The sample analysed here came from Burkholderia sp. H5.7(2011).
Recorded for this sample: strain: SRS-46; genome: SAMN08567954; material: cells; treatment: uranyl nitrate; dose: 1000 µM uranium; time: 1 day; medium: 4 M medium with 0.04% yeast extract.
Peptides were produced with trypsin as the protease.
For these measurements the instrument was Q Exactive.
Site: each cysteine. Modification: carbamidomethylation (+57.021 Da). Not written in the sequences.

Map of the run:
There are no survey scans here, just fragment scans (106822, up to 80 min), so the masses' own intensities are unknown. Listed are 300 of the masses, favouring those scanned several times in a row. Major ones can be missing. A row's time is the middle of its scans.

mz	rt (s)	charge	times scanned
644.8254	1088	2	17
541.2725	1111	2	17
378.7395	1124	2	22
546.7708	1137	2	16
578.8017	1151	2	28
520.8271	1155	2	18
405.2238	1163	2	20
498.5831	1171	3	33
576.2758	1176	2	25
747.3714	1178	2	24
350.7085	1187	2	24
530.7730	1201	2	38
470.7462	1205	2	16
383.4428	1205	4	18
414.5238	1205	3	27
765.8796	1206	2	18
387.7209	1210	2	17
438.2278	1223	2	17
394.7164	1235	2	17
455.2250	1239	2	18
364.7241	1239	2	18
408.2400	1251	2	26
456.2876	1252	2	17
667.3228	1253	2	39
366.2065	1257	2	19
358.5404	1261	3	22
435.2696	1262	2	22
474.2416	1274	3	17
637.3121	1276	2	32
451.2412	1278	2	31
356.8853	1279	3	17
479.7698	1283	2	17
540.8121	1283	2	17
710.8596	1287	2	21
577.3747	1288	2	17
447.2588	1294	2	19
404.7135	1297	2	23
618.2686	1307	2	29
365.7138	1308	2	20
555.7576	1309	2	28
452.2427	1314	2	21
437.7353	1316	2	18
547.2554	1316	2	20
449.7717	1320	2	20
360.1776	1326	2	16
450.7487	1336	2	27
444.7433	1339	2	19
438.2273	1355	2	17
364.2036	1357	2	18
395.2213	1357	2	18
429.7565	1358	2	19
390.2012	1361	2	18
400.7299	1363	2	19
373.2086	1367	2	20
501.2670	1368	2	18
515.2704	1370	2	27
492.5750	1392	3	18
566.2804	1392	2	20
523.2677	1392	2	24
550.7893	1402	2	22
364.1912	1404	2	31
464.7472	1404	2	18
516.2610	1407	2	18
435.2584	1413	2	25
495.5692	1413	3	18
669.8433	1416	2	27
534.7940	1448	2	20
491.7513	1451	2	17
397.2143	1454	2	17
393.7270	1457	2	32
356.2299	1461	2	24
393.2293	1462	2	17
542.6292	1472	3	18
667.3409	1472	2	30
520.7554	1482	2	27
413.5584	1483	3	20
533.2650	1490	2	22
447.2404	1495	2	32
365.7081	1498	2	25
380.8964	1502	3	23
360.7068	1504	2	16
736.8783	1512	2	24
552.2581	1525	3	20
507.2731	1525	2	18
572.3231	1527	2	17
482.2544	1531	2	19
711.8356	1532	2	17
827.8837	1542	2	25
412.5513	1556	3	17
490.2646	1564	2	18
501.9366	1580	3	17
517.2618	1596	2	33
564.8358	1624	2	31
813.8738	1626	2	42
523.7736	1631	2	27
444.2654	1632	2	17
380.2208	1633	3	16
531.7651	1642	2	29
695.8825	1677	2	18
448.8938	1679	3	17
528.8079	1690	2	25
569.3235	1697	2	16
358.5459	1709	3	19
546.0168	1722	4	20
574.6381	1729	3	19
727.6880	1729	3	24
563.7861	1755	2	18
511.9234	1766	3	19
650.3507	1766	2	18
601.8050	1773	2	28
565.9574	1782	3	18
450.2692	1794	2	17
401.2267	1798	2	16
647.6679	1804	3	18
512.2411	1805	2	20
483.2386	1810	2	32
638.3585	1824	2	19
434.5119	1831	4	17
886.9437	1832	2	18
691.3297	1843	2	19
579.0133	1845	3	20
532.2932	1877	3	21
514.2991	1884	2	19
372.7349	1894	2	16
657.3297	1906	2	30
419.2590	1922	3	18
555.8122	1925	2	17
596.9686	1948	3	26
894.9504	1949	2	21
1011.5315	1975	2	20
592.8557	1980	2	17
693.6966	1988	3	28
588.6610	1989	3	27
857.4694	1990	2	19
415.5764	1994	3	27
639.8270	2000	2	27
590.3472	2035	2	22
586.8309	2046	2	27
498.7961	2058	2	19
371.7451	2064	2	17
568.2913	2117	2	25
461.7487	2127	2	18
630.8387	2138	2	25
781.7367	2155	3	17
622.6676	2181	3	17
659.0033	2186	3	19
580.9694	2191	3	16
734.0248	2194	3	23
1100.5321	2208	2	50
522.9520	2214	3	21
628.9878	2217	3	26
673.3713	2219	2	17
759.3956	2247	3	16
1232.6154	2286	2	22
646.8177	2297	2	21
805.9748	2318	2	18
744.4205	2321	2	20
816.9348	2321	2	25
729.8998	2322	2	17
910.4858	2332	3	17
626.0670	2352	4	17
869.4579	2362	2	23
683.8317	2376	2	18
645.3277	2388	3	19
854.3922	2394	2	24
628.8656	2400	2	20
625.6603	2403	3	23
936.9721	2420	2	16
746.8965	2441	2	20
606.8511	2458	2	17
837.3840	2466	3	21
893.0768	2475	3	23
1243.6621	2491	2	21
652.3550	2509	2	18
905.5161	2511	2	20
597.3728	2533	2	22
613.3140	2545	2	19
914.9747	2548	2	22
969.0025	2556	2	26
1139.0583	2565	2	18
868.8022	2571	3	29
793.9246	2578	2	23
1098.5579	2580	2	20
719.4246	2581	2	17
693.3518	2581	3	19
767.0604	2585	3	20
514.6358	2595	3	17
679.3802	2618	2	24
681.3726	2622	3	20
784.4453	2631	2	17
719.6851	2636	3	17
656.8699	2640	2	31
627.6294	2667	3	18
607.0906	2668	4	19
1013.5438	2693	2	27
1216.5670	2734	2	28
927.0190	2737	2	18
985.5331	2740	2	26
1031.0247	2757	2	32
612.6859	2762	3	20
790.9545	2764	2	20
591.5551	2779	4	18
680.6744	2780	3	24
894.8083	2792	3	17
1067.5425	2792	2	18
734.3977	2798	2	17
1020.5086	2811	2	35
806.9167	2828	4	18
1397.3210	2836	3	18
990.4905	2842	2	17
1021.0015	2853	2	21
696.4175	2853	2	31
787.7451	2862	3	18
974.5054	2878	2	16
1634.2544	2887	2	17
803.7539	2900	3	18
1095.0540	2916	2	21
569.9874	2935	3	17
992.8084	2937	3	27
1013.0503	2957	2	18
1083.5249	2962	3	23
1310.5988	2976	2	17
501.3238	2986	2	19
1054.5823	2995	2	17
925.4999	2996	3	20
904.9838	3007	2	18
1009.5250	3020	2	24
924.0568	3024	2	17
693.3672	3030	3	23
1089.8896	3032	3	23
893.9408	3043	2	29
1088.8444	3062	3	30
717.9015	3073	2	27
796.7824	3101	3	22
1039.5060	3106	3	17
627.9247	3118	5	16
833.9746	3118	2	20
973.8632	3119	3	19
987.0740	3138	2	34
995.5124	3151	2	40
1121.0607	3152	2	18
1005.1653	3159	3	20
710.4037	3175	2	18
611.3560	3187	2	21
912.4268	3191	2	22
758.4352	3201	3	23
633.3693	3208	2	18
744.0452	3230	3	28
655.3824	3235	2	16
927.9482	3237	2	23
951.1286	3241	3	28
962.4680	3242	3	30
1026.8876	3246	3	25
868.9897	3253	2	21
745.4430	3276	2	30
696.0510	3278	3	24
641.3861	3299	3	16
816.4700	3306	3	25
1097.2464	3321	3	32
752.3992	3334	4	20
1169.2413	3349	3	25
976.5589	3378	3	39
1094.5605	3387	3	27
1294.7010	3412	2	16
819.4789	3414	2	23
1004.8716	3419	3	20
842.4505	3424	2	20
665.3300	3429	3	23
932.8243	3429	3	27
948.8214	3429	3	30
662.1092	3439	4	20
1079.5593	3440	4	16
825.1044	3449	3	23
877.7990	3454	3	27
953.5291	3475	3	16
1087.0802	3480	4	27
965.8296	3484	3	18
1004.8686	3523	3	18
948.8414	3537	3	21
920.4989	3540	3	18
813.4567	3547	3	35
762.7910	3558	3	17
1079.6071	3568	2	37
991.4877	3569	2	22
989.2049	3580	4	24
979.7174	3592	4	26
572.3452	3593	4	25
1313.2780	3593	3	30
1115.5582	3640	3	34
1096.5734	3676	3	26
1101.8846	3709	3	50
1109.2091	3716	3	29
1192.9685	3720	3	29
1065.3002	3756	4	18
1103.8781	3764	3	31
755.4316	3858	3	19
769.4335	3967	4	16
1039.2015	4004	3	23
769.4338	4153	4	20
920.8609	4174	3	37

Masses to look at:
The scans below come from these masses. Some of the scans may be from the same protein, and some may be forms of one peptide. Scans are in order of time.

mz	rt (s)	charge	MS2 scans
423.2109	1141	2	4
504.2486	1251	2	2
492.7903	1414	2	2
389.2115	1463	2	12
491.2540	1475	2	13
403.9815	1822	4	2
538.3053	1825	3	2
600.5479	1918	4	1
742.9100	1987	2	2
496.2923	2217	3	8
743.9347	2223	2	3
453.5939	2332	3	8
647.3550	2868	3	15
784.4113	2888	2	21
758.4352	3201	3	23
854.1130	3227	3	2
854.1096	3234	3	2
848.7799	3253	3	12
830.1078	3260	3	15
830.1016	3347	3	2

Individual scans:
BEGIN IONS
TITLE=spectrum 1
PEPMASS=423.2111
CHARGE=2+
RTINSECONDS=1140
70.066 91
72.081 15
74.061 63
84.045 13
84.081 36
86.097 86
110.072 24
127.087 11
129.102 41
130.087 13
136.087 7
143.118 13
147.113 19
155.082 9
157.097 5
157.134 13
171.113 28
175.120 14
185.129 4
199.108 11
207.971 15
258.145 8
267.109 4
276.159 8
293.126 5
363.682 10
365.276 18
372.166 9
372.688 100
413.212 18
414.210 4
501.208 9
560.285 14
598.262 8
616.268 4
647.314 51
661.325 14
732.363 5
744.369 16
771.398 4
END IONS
Best hit: TPSFHEK (prob. 99%)
Protein: DUF2782 domain-containing protein (WL73_17080, A0A107EA96, Burkholderia ubonensis)
Fragment assignments: 147.113 y1, 276.159 y2, 413.212 y3, 560.285 y4, 647.314 y5, 744.369 y6, 372.688 y6^2, 199.108 b2, 129.102 y1-18, 130.087 y1-17, 363.682 y6-18^2, 74.061 a1, 171.113 a2, 258.145 a3, 414.210 parent-18^2, 267.109 HE internal, 372.166 SFH internal, 501.208 SFHE internal, 598.262 PSFHE internal, 70.066 immonium P, 84.045 immonium E-18, 84.081 immonium K-17, 110.072 immonium H

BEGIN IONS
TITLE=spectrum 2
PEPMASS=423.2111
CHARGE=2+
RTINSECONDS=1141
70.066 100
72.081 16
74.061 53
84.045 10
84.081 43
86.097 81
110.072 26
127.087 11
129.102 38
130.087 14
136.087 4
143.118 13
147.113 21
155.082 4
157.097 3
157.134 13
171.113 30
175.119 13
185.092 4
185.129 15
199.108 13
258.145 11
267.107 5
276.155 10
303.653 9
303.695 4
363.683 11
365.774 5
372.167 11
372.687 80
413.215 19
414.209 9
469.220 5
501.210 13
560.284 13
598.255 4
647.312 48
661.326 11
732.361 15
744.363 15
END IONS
The same precursor as scan 1 and at about the same time. The peaks in common include that scan's b2, y1, y2, y3, y4, y5, y6 and y6^2.
Best hit: TPSFHEK (prob. 99%)
Protein: DUF2782 domain-containing protein (WL73_17080, A0A107EA96, Burkholderia ubonensis)
Fragment assignments: 147.113 y1, 276.155 y2, 413.215 y3, 560.284 y4, 647.312 y5, 744.363 y6, 372.687 y6^2, 199.108 b2, 129.102 y1-18, 130.087 y1-17, 363.683 y6-18^2, 74.061 a1, 171.113 a2, 258.145 a3, 414.209 parent-18^2, 157.097 PS-28 internal, 185.092 PS internal, 267.107 HE internal, 372.167 SFH internal, 469.220 PSFH internal, 501.210 SFHE internal, 70.066 immonium P, 84.045 immonium E-18, 84.081 immonium K-17, 110.072 immonium H

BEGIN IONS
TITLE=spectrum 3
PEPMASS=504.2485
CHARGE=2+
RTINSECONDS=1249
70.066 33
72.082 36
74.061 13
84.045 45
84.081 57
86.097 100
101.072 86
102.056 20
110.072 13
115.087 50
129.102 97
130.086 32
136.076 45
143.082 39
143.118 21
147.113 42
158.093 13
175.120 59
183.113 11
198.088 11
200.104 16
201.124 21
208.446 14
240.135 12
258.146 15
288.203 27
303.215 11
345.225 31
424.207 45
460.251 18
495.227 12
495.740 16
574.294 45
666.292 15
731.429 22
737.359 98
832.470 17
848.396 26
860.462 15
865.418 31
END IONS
Best hit: AAQYNDAVR (prob. 99%)
Protein: DUF2059 domain-containing protein (VL15_33990, A0A0J5WG56, Burkholderia cepacia)
Fragment assignments: 175.120 y1, 345.225 y3, 460.251 y4, 574.294 y5, 737.359 y6, 865.418 y7, 143.082 b2, 158.093 y1-17, 848.396 y7-17, 424.207 y7-18^2, 115.087 a2, 495.740 parent-17^2, 200.104 AQ internal, 72.082 immonium V, 84.045 immonium Q-17, 101.072 immonium Q, 136.076 immonium Y

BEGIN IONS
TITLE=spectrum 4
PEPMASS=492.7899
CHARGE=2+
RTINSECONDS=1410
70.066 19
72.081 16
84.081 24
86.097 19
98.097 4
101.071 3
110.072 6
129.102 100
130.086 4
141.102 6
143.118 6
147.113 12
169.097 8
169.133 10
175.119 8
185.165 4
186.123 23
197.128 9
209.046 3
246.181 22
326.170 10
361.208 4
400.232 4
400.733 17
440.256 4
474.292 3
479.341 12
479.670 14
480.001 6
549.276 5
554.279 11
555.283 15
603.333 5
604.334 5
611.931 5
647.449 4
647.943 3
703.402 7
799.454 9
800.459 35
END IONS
Best hit: GKPVEIDVK (prob. 99%)
Protein: DUF2782 domain-containing protein (WL73_17080, A0A107EA96, Burkholderia ubonensis)
Fragment assignments: 147.113 y1, 246.181 y2, 361.208 y3, 474.292 y4, 603.333 y5, 799.454 y7, 400.232 y7^2, 186.123 b2, 129.102 y1-18, 130.086 y1-17, 169.097 b2-17, 326.170 PVE internal, 554.279 PVEID internal, 70.066 immonium P, 72.081 immonium V, 84.081 immonium K-17, 86.097 immonium L/I

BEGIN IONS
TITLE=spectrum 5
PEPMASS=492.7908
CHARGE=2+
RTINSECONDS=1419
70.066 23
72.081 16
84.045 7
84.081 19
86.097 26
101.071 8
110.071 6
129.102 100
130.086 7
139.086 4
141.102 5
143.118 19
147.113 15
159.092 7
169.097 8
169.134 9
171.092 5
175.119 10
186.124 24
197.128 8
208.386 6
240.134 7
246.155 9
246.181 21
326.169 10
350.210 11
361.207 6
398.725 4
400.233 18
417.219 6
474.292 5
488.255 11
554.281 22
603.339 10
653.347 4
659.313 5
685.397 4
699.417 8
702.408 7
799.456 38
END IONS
Same precursor as scan 4 and at about the same time. Shared peaks include that scan's b2, y1, y2, y3, y4, y5, y7 and y7^2.
Best hit: GKPVEIDVK (prob. 99%)
Protein: DUF2782 domain-containing protein (WL73_17080, A0A107EA96, Burkholderia ubonensis)
Fragment assignments: 147.113 y1, 246.181 y2, 361.207 y3, 474.292 y4, 603.339 y5, 702.408 y6, 799.456 y7, 400.233 y7^2, 186.124 b2, 129.102 y1-18, 130.086 y1-17, 169.097 b2-17, 169.134 PV-28 internal, 197.128 PV internal, 326.169 PVE internal, 554.281 PVEID internal, 653.347 PVEIDV internal, 70.066 immonium P, 72.081 immonium V, 84.045 immonium E-18, 84.081 immonium K-17, 86.097 immonium L/I

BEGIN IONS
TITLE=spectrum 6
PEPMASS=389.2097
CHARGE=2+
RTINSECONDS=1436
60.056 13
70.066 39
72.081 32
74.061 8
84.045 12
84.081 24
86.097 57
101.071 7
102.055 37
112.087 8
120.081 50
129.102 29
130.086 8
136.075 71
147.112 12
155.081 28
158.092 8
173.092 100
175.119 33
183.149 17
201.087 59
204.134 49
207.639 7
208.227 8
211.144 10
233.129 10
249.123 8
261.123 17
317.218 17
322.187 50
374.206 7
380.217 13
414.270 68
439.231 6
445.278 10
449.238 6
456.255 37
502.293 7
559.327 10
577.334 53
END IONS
Best hit: no confident match

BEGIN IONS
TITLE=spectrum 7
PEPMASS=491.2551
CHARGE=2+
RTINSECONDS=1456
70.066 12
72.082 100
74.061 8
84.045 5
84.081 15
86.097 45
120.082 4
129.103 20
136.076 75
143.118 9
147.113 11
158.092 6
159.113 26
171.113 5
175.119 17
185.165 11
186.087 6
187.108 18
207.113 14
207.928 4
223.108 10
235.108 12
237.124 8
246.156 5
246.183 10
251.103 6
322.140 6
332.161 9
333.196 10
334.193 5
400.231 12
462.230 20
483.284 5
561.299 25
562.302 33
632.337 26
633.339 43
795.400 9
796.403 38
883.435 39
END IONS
Best hit: VSYAVESAR (prob. 99%)
Protein: DNA-directed RNA polymerase subunit alpha (rpoA, A0A081V0W0, Burkholderia cepacia)
Fragment assignments: 175.119 y1, 246.156 y2, 462.230 y4, 561.299 y5, 632.337 y6, 795.400 y7, 187.108 b2, 158.092 y1-17, 223.108 y4-17^2, 332.161 b3-18, 159.113 a2, 143.118 AV-28 internal, 171.113 AV internal, 207.113 YA-28 internal, 235.108 YA internal, 251.103 SY internal, 322.140 SYA internal, 72.082 immonium V, 84.045 immonium E-18, 136.076 immonium Y

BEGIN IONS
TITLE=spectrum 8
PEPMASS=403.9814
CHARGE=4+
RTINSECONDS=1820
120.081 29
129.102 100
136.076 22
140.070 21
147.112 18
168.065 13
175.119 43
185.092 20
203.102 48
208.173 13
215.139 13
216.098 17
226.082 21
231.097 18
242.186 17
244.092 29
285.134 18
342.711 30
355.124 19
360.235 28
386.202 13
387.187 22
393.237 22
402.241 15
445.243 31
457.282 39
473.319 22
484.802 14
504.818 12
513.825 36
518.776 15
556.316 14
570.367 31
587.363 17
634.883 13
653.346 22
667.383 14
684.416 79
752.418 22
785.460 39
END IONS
Best hit: TENELLKTPNLGRK (prob. 99%)
Protein: DNA-directed RNA polymerase subunit alpha (rpoA, A0A081V0W0, Burkholderia cepacia)
Fragment assignments: 147.112 y1, 360.235 y3, 473.319 y4, 587.363 y5, 684.416 y6, 342.711 y6^2, 785.460 y7, 393.237 y7^2, 457.282 y8^2, 513.825 y9^2, 570.367 y10^2, 634.883 y11^2, 231.097 b2, 129.102 y1-18, 667.383 y6-17, 504.818 y9-18^2, 203.102 a2, 216.098 EN-28 internal, 226.082 EN-18 internal, 242.186 LK internal, 244.092 EN internal

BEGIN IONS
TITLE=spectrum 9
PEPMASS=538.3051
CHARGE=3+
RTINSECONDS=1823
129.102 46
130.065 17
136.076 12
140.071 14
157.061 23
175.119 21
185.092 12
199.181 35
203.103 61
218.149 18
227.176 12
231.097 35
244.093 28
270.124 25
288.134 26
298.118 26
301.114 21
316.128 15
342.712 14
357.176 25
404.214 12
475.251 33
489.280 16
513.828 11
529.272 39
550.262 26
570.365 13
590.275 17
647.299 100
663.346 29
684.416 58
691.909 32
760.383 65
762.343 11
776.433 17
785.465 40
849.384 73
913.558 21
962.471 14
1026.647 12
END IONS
Same neutral mass as scan 8, in a different charge state and at about the same time. Shared peaks include scan 8's b2, y6, y6^2, y7, y9^2 and y10^2.
Best hit: TENELLKTPNLGRK (prob. 90%)
Protein: DNA-directed RNA polymerase subunit alpha (rpoA, A0A081V0W0, Burkholderia cepacia)
Fragment assignments: 684.416 y6, 342.712 y6^2, 785.465 y7, 913.558 y8, 1026.647 y9, 513.828 y9^2, 570.365 y10^2, 691.909 y12^2, 231.097 b2, 129.102 y1-18, 203.103 a2, 357.176 NEL internal
Likely also present: DGQIIYPDR, charge 2, m/z 538.77; its peaks: 175.119 y1, 301.114 b3, 550.262 y4, 663.346 y5, 776.433 y6

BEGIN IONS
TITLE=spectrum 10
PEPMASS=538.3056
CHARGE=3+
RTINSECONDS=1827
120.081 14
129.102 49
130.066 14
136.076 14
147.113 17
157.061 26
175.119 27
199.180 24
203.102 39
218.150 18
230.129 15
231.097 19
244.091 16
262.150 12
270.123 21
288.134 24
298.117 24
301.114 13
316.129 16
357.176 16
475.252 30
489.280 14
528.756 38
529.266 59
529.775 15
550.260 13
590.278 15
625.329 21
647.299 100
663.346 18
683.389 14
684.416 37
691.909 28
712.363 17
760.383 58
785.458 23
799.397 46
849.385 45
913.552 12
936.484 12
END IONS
The same precursor as scan 9 and at about the same time. Recurring here: that scan's b2, y6, y7, y8 and y12^2.
Best hit: TENELLKTPNLGRK (prob. 90%)
Protein: DNA-directed RNA polymerase subunit alpha (rpoA, A0A081V0W0, Burkholderia cepacia)
Fragment assignments: 147.113 y1, 684.416 y6, 785.458 y7, 913.552 y8, 691.909 y12^2, 231.097 b2, 129.102 y1-18, 683.389 y12-17^2, 203.102 a2

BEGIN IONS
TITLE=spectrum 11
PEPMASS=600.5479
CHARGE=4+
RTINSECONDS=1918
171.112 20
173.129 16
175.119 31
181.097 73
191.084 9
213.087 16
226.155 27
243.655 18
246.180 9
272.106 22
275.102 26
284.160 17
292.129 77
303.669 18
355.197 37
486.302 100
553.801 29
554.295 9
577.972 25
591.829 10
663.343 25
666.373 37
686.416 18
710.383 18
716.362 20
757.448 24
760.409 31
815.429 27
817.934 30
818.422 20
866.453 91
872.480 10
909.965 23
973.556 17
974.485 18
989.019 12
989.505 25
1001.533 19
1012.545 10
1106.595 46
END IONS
Best hit: YQMSASPDTSPKPHDASIPITR (prob. 99%)
Protein: DUF2782 domain-containing protein (WL73_17080, A0A107EA96, Burkholderia ubonensis)
Fragment assignments: 175.119 y1, 486.302 y4, 243.655 y4^2, 686.416 y6, 757.448 y7, 872.480 y8, 1106.595 y10, 553.801 y10^2, 666.373 y12^2, 760.409 y14^2, 817.934 y15^2, 866.453 y16^2, 577.972 y16^3, 909.965 y17^2, 292.129 b2, 275.102 b2-17, 213.087 PD internal, 226.155 PK internal

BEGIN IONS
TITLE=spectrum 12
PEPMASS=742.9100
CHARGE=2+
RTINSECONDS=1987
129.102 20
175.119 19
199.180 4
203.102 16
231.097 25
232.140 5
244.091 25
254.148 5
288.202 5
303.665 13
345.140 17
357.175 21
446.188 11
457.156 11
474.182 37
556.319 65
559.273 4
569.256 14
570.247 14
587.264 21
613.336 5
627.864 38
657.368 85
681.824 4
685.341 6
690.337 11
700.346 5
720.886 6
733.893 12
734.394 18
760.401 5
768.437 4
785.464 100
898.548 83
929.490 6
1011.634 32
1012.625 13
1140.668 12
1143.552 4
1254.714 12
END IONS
Relative to scan 9, this peptide measures about 128.09 Da lighter. The peaks in common include scan 9's b2. Shifted by that mass, divided by the ion's charge: that scan's y6 to 556.319 (y5 here), y7 to 657.368 (y6 here), y8 to 785.464 (y7 here), y9 to 898.548 (y8 here), y12^2 to 627.864 (y11^2 here).
Best hit: TENELLKTPNLGR (prob. 99%)
Protein: DNA-directed RNA polymerase subunit alpha (rpoA, A0A081V0W0, Burkholderia cepacia)
Fragment assignments: 175.119 y1, 232.140 y2, 556.319 y5, 657.368 y6, 785.464 y7, 898.548 y8, 1011.634 y9, 1140.668 y10, 1254.714 y11, 627.864 y11^2, 231.097 b2, 345.140 b3, 474.182 b4, 587.264 b5, 700.346 b6, 929.490 b8, 768.437 y7-17, 457.156 b4-17, 569.256 b5-18, 570.247 b5-17, 203.102 a2, 446.188 a4, 559.273 a5, 733.893 parent-18^2, 734.394 parent-17^2, 244.091 EN internal, 357.175 NEL internal

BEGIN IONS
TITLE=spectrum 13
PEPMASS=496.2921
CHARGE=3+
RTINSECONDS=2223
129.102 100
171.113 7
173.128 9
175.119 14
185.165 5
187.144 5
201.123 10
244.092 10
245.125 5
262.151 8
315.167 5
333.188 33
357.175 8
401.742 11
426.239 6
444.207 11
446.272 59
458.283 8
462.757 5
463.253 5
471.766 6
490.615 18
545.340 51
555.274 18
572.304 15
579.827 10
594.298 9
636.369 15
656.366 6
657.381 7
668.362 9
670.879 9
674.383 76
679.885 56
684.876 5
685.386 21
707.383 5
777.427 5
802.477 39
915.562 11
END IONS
Best hit: KSLNEIKEVLASR (prob. 99%)
Protein: DNA-directed RNA polymerase subunit alpha (rpoA, A0A081V0W0, Burkholderia cepacia)
Fragment assignments: 175.119 y1, 262.151 y2, 333.188 y3, 446.272 y4, 545.340 y5, 674.383 y6, 802.477 y7, 401.742 y7^2, 915.562 y8, 458.283 y8^2, 579.827 y10^2, 636.369 y11^2, 679.885 y12^2, 572.304 b5, 685.386 b6, 471.766 b8^2, 245.125 y2-17, 656.366 y6-18, 670.879 y12-18^2, 426.239 b4-17, 555.274 b5-17, 668.362 b6-17, 462.757 b8-18^2, 463.253 b8-17^2, 490.615 parent-17^3, 173.128 SL-28 internal, 201.123 SL internal, 244.092 NE internal, 315.167 SLN internal, 357.175 LNE internal, 444.207 SLNE internal

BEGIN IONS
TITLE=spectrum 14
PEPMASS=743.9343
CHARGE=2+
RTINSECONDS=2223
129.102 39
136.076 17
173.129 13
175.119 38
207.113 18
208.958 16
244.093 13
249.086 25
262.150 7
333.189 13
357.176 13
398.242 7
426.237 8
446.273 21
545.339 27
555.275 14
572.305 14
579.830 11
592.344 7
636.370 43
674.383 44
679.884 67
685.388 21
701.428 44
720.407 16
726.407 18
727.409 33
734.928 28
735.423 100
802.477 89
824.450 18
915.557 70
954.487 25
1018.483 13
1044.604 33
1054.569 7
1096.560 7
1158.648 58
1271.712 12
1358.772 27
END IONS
Same neutral mass as scan 13, in a different charge state and at about the same time. Shared peaks include scan 13's y4, y5, y6, y7, y8, y10^2, y11^2 and y12^2.
Best hit: KSLNEIKEVLASR (prob. 99%)
Protein: DNA-directed RNA polymerase subunit alpha (rpoA, A0A081V0W0, Burkholderia cepacia)
Fragment assignments: 175.119 y1, 262.150 y2, 333.189 y3, 446.273 y4, 545.339 y5, 674.383 y6, 802.477 y7, 915.557 y8, 1044.604 y9, 1158.648 y10, 579.830 y10^2, 636.370 y11^2, 1358.772 y12, 679.884 y12^2, 572.305 b5, 685.388 b6, 426.237 b4-17, 555.275 b5-17, 398.242 b7-18^2, 734.928 parent-18^2, 735.423 parent-17^2, 244.093 NE internal, 357.176 LNE internal

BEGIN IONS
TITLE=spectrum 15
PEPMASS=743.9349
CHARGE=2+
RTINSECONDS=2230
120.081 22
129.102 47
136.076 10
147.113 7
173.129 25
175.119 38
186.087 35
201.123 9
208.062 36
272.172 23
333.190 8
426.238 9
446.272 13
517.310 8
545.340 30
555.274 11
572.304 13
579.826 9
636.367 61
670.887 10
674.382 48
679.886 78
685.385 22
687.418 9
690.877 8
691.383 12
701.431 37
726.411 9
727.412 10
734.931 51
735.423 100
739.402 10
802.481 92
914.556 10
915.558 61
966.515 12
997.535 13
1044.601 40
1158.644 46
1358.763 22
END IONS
The same neutral mass as scan 13, at another charge and at about the same time. Recurring here: scan 13's y4, y5, y6, y7, y8, y10^2, y11^2 and y12^2.
Best hit: KSLNEIKEVLASR (prob. 99%)
Protein: DNA-directed RNA polymerase subunit alpha (rpoA, A0A081V0W0, Burkholderia cepacia)
Fragment assignments: 175.119 y1, 333.190 y3, 446.272 y4, 545.340 y5, 674.382 y6, 802.481 y7, 915.558 y8, 1044.601 y9, 1158.644 y10, 579.826 y10^2, 636.367 y11^2, 1358.763 y12, 679.886 y12^2, 572.304 b5, 685.385 b6, 426.238 b4-17, 555.274 b5-17, 734.931 parent-18^2, 735.423 parent-17^2, 173.129 SL-28 internal, 201.123 SL internal

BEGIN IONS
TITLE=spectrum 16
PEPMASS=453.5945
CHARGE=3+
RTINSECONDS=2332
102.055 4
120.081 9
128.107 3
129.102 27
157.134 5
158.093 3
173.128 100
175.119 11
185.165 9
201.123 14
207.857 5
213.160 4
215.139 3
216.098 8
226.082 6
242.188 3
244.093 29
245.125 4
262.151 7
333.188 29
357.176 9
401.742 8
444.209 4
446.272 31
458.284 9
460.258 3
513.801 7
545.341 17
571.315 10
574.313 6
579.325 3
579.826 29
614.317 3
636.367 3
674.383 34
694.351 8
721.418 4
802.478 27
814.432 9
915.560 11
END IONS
Relative to scan 14, this peptide measures about 128.09 Da lighter. The peaks in common include that scan's y3, y4, y5, y6, y7, y8, y10^2 and y11^2. Moved by the same mass: that scan's b5 to 444.209 (b4 here).
Best hit: SLNEIKEVLASR (prob. 99%)
Protein: DNA-directed RNA polymerase subunit alpha (rpoA, A0A081V0W0, Burkholderia cepacia)
Fragment assignments: 175.119 y1, 262.151 y2, 333.188 y3, 446.272 y4, 545.341 y5, 674.383 y6, 802.478 y7, 401.742 y7^2, 915.560 y8, 458.284 y8^2, 579.826 y10^2, 636.367 y11^2, 201.123 b2, 444.209 b4, 814.432 b7, 158.093 y1-17, 245.125 y2-17, 571.315 y10-17^2, 173.128 a2, 185.165 VL-28 internal, 213.160 VL internal, 216.098 NE-28 internal, 226.082 NE-18 internal, 242.188 IK internal, 244.093 NE internal, 357.176 LNE internal, 102.055 immonium E

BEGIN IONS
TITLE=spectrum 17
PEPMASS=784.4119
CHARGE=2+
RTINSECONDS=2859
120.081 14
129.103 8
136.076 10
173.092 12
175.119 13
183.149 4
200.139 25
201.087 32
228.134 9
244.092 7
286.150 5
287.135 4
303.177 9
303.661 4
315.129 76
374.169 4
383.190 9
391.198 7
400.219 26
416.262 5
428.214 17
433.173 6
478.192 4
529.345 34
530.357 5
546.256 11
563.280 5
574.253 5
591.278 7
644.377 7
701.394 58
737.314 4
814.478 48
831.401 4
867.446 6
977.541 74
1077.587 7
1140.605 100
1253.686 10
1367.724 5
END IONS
Best hit: AENIYYIGDLIQR (prob. 99%)
Protein: DNA-directed RNA polymerase subunit alpha (rpoA, A0A081V0W0, Burkholderia cepacia)
Fragment assignments: 175.119 y1, 303.177 y2, 416.262 y3, 529.345 y4, 644.377 y5, 701.394 y6, 814.478 y7, 977.541 y8, 1140.605 y9, 1253.686 y10, 1367.724 y11, 201.087 b2, 315.129 b3, 428.214 b4, 591.278 b5, 286.150 y2-17, 574.253 b5-17, 737.314 b6-17, 173.092 a2, 287.135 a3, 400.219 a4, 563.280 a5, 200.139 NI-28 internal, 228.134 NI internal, 244.092 EN internal, 391.198 NIY internal, 136.076 immonium Y

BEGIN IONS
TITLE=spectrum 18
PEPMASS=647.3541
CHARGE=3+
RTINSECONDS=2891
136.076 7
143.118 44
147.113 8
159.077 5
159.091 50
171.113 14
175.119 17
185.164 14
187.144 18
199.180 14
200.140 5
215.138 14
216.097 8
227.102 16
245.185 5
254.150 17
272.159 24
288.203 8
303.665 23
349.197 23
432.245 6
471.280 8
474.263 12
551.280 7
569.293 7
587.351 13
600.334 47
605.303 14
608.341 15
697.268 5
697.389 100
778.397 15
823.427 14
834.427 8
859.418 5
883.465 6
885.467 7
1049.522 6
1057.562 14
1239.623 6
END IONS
Best hit: GLTLGMKLENWPPAGLDK (prob. 99%)
Protein: DNA-directed RNA polymerase subunit alpha (rpoA, A0A081V0W0, Burkholderia cepacia)
Fragment assignments: 147.113 y1, 432.245 y4, 600.334 y6, 697.389 y7, 349.197 y7^2, 883.465 y8, 1239.623 y11, 778.397 y14^2, 885.467 y16^2, 171.113 b2, 272.159 b3, 1057.562 b10, 254.150 b3-18, 143.118 a2, 187.144 LT-28 internal, 215.138 LT internal, 551.280 PPAGLD internal, 159.091 immonium W

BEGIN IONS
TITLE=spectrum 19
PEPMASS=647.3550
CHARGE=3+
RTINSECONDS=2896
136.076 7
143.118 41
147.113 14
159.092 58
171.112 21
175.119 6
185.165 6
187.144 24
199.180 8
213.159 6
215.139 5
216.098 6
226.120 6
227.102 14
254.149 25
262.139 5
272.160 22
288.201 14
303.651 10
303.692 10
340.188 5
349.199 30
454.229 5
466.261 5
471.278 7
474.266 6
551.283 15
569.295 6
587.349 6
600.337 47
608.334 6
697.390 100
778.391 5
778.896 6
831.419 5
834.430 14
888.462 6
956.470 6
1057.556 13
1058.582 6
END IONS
The same precursor as scan 18 and at about the same time. Recurring here: scan 18's b2, b3, b10, y1, y6, y7, y7^2 and y14^2.
Best hit: GLTLGMKLENWPPAGLDK (prob. 90%)
Protein: DNA-directed RNA polymerase subunit alpha (rpoA, A0A081V0W0, Burkholderia cepacia)
Fragment assignments: 147.113 y1, 262.139 y2, 600.337 y6, 697.390 y7, 349.199 y7^2, 778.391 y14^2, 171.112 b2, 272.160 b3, 1057.556 b10, 340.188 y7-18^2, 254.149 b3-18, 888.462 b17-18^2, 143.118 a2, 187.144 LT-28 internal, 215.139 LT internal, 226.120 PAG internal, 454.229 PAGLD internal, 551.283 PPAGLD internal, 159.092 immonium W, 778.896 y14^2 13C

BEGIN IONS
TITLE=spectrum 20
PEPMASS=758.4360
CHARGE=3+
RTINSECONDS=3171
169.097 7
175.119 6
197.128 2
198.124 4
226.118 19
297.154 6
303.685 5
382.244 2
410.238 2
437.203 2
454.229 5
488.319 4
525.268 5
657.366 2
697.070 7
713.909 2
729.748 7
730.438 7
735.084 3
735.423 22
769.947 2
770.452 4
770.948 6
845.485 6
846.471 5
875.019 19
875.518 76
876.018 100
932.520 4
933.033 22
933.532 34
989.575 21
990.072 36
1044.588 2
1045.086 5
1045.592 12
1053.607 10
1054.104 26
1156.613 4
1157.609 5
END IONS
Best hit: APQIDPILLRPVDDLELTVR (prob. 90%)
Protein: DNA-directed RNA polymerase subunit alpha (rpoA, A0A081V0W0, Burkholderia cepacia)
Fragment assignments: 175.119 y1, 488.319 y4, 730.438 y6, 845.485 y7, 1156.613 y10, 769.947 y13^2, 875.019 y15^2, 932.520 y16^2, 169.097 b2, 297.154 b3, 410.238 b4, 525.268 b5, 1044.588 y18-17^2, 382.244 a4, 1157.609 y10 13C

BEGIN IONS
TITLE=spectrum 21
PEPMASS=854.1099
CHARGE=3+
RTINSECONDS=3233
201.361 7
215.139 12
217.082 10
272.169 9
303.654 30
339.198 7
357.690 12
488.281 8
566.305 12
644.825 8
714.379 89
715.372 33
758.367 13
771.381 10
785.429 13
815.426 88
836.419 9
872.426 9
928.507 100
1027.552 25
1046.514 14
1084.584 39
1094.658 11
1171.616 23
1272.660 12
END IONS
Best hit: TDLDKLVM(ox)NIETSGVITPEEAIR (prob. 90%)
Protein: DNA-directed RNA polymerase subunit alpha (rpoA, A0A081V0W0, Burkholderia cepacia)
Fragment assignments: 488.281 y4, 714.379 y6, 357.690 y6^2, 815.426 y7, 928.507 y8, 1084.584 y10, 1171.616 y11, 1272.660 y12, 217.082 b2, 785.429 b7, 1046.514 b9, 644.825 b11^2, 758.367 b14-18^2, 215.139 IT internal

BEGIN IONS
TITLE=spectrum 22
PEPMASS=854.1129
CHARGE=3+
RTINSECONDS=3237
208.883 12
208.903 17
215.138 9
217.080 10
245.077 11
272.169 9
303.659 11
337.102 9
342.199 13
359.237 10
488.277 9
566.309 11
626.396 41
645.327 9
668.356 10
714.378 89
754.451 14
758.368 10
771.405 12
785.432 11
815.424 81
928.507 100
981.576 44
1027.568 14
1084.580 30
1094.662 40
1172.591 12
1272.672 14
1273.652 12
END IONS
The same precursor as scan 21 and at about the same time. Shared peaks include that scan's b2, b7, y4, y6, y7, y8, y10 and y12.
Best hit: TDLDKLVM(ox)NIETSGVITPEEAIR (prob. 90%)
Protein: DNA-directed RNA polymerase subunit alpha (rpoA, A0A081V0W0, Burkholderia cepacia)
Fragment assignments: 359.237 y3, 488.277 y4, 714.378 y6, 815.424 y7, 928.507 y8, 1027.568 y9, 1084.580 y10, 1272.672 y12, 217.080 b2, 785.432 b7, 668.356 b6-18, 758.368 b14-18^2, 215.138 IT internal

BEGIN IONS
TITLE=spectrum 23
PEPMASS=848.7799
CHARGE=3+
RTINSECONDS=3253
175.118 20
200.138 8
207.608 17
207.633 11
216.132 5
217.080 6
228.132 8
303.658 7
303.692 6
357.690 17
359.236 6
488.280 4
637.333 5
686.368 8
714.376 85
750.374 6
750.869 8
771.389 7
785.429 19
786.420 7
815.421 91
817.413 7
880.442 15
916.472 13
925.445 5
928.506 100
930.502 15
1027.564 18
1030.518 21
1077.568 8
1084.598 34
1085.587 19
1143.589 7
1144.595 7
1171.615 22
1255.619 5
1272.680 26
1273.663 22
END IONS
Compared with scan 21, the neutral mass is about 15.99 Da lighter. Recurring here: scan 21's y4, y6, y6^2, y7, y8, y10, y11 and y12. Moved by the same mass: that scan's b9 to 1030.518.
Best hit: TDLDKLVMNIETSGVITPEEAIR (prob. 99%)
Protein: DNA-directed RNA polymerase subunit alpha (rpoA, A0A081V0W0, Burkholderia cepacia)
Fragment assignments: 175.118 y1, 359.236 y3, 488.280 y4, 714.376 y6, 357.690 y6^2, 815.421 y7, 928.506 y8, 1027.564 y9, 1084.598 y10, 1171.615 y11, 1272.680 y12, 880.442 y16^2, 217.080 b2, 686.368 b6, 785.429 b7, 916.472 b8, 1030.518 b9, 1143.589 b10, 1255.619 b11-17, 750.374 b14-18^2, 750.869 b14-17^2, 200.138 NI-28 internal, 228.132 NI internal, 1144.595 b10 13C

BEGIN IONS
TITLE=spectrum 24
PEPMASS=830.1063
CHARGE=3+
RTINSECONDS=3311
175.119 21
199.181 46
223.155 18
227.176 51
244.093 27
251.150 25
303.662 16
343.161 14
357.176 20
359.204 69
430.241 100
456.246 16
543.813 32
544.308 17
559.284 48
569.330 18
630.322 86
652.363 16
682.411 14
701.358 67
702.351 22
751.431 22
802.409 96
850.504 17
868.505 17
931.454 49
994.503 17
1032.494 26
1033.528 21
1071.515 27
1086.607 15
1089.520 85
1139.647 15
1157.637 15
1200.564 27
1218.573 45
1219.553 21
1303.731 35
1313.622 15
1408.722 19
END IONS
Best hit: ILVDQLSVFAALEGTETAAEAPSR (prob. 99%)
Protein: DNA-directed RNA polymerase subunit alpha (rpoA, A0A081V0W0, Burkholderia cepacia)
Fragment assignments: 175.119 y1, 359.204 y3, 430.241 y4, 559.284 y5, 630.322 y6, 701.358 y7, 802.409 y8, 931.454 y9, 1032.494 y10, 1089.520 y11, 1218.573 y12, 227.176 b2, 569.330 b5, 682.411 b6, 1071.515 y11-18, 751.431 b7-18, 850.504 b8-18, 1139.647 b11-18, 199.181 a2, 244.093 DQ internal, 343.161 VDQ internal, 357.176 DQL internal, 456.246 LVDQ internal

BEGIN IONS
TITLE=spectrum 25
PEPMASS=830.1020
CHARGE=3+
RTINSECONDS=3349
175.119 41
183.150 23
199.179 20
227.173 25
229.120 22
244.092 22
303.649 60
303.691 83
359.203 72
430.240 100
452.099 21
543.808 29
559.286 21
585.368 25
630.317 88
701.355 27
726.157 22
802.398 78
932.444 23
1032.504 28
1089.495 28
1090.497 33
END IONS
The same precursor as scan 24. The peaks in common include that scan's y1, y3, y4, y5, y6, y7, y8 and y10.
Best hit: ILVDQLSVFAALEGTETAAEAPSR (prob. 90%)
Protein: DNA-directed RNA polymerase subunit alpha (rpoA, A0A081V0W0, Burkholderia cepacia)
Fragment assignments: 175.119 y1, 359.203 y3, 430.240 y4, 559.286 y5, 630.317 y6, 701.355 y7, 802.398 y8, 1032.504 y10, 227.173 b2, 199.179 a2, 244.092 DQ internal

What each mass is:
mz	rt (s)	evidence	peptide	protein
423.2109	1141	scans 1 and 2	TPSFHEK	DUF2782 domain-containing protein (A0A107EA96)
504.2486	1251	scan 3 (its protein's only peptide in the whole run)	AAQYNDAVR	DUF2059 domain-containing protein (A0A0J5WG56) (rests on one peptide)
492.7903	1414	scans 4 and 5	GKPVEIDVK	DUF2782 domain-containing protein (A0A107EA96)
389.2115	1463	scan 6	unassigned	-
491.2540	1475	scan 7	VSYAVESAR	rpoA
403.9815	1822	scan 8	TENELLKTPNLGRK	rpoA
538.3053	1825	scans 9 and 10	TENELLKTPNLGRK	rpoA
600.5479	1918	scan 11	YQMSASPDTSPKPHDASIPITR	DUF2782 domain-containing protein (A0A107EA96)
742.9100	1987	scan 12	TENELLKTPNLGR	rpoA
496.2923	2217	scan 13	KSLNEIKEVLASR	rpoA
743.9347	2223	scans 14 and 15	KSLNEIKEVLASR	rpoA
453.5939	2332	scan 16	SLNEIKEVLASR	rpoA
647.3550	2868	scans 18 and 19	GLTLGMKLENWPPAGLDK	rpoA
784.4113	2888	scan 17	AENIYYIGDLIQR	rpoA
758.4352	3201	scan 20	APQIDPILLRPVDDLELTVR	rpoA
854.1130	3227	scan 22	TDLDKLVM(ox)NIETSGVITPEEAIR	rpoA
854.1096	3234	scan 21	TDLDKLVM(ox)NIETSGVITPEEAIR	rpoA
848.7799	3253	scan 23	TDLDKLVMNIETSGVITPEEAIR	rpoA
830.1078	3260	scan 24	ILVDQLSVFAALEGTETAAEAPSR	rpoA
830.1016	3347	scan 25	ILVDQLSVFAALEGTETAAEAPSR	rpoA

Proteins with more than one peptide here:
- Scans 1, 2, 4, 5 and 11: 3 peptides of DUF2782 domain-containing protein (WL73_17080, A0A107EA96, Burkholderia ubonensis). These scans cover residues 67-73, 87-95 and 102-123 of its 131 residues.
- Scans 7, 8, 9, 10, 12, 13, 14, 15, 16, 17, 18, 19, 20, 21, 22, 23, 24 and 25: 10 peptides of DNA-directed RNA polymerase subunit alpha (rpoA, A0A081V0W0, Burkholderia cepacia). These scans cover residues 179-187, 192-214, 219-262 and 269-325 of its 325 residues.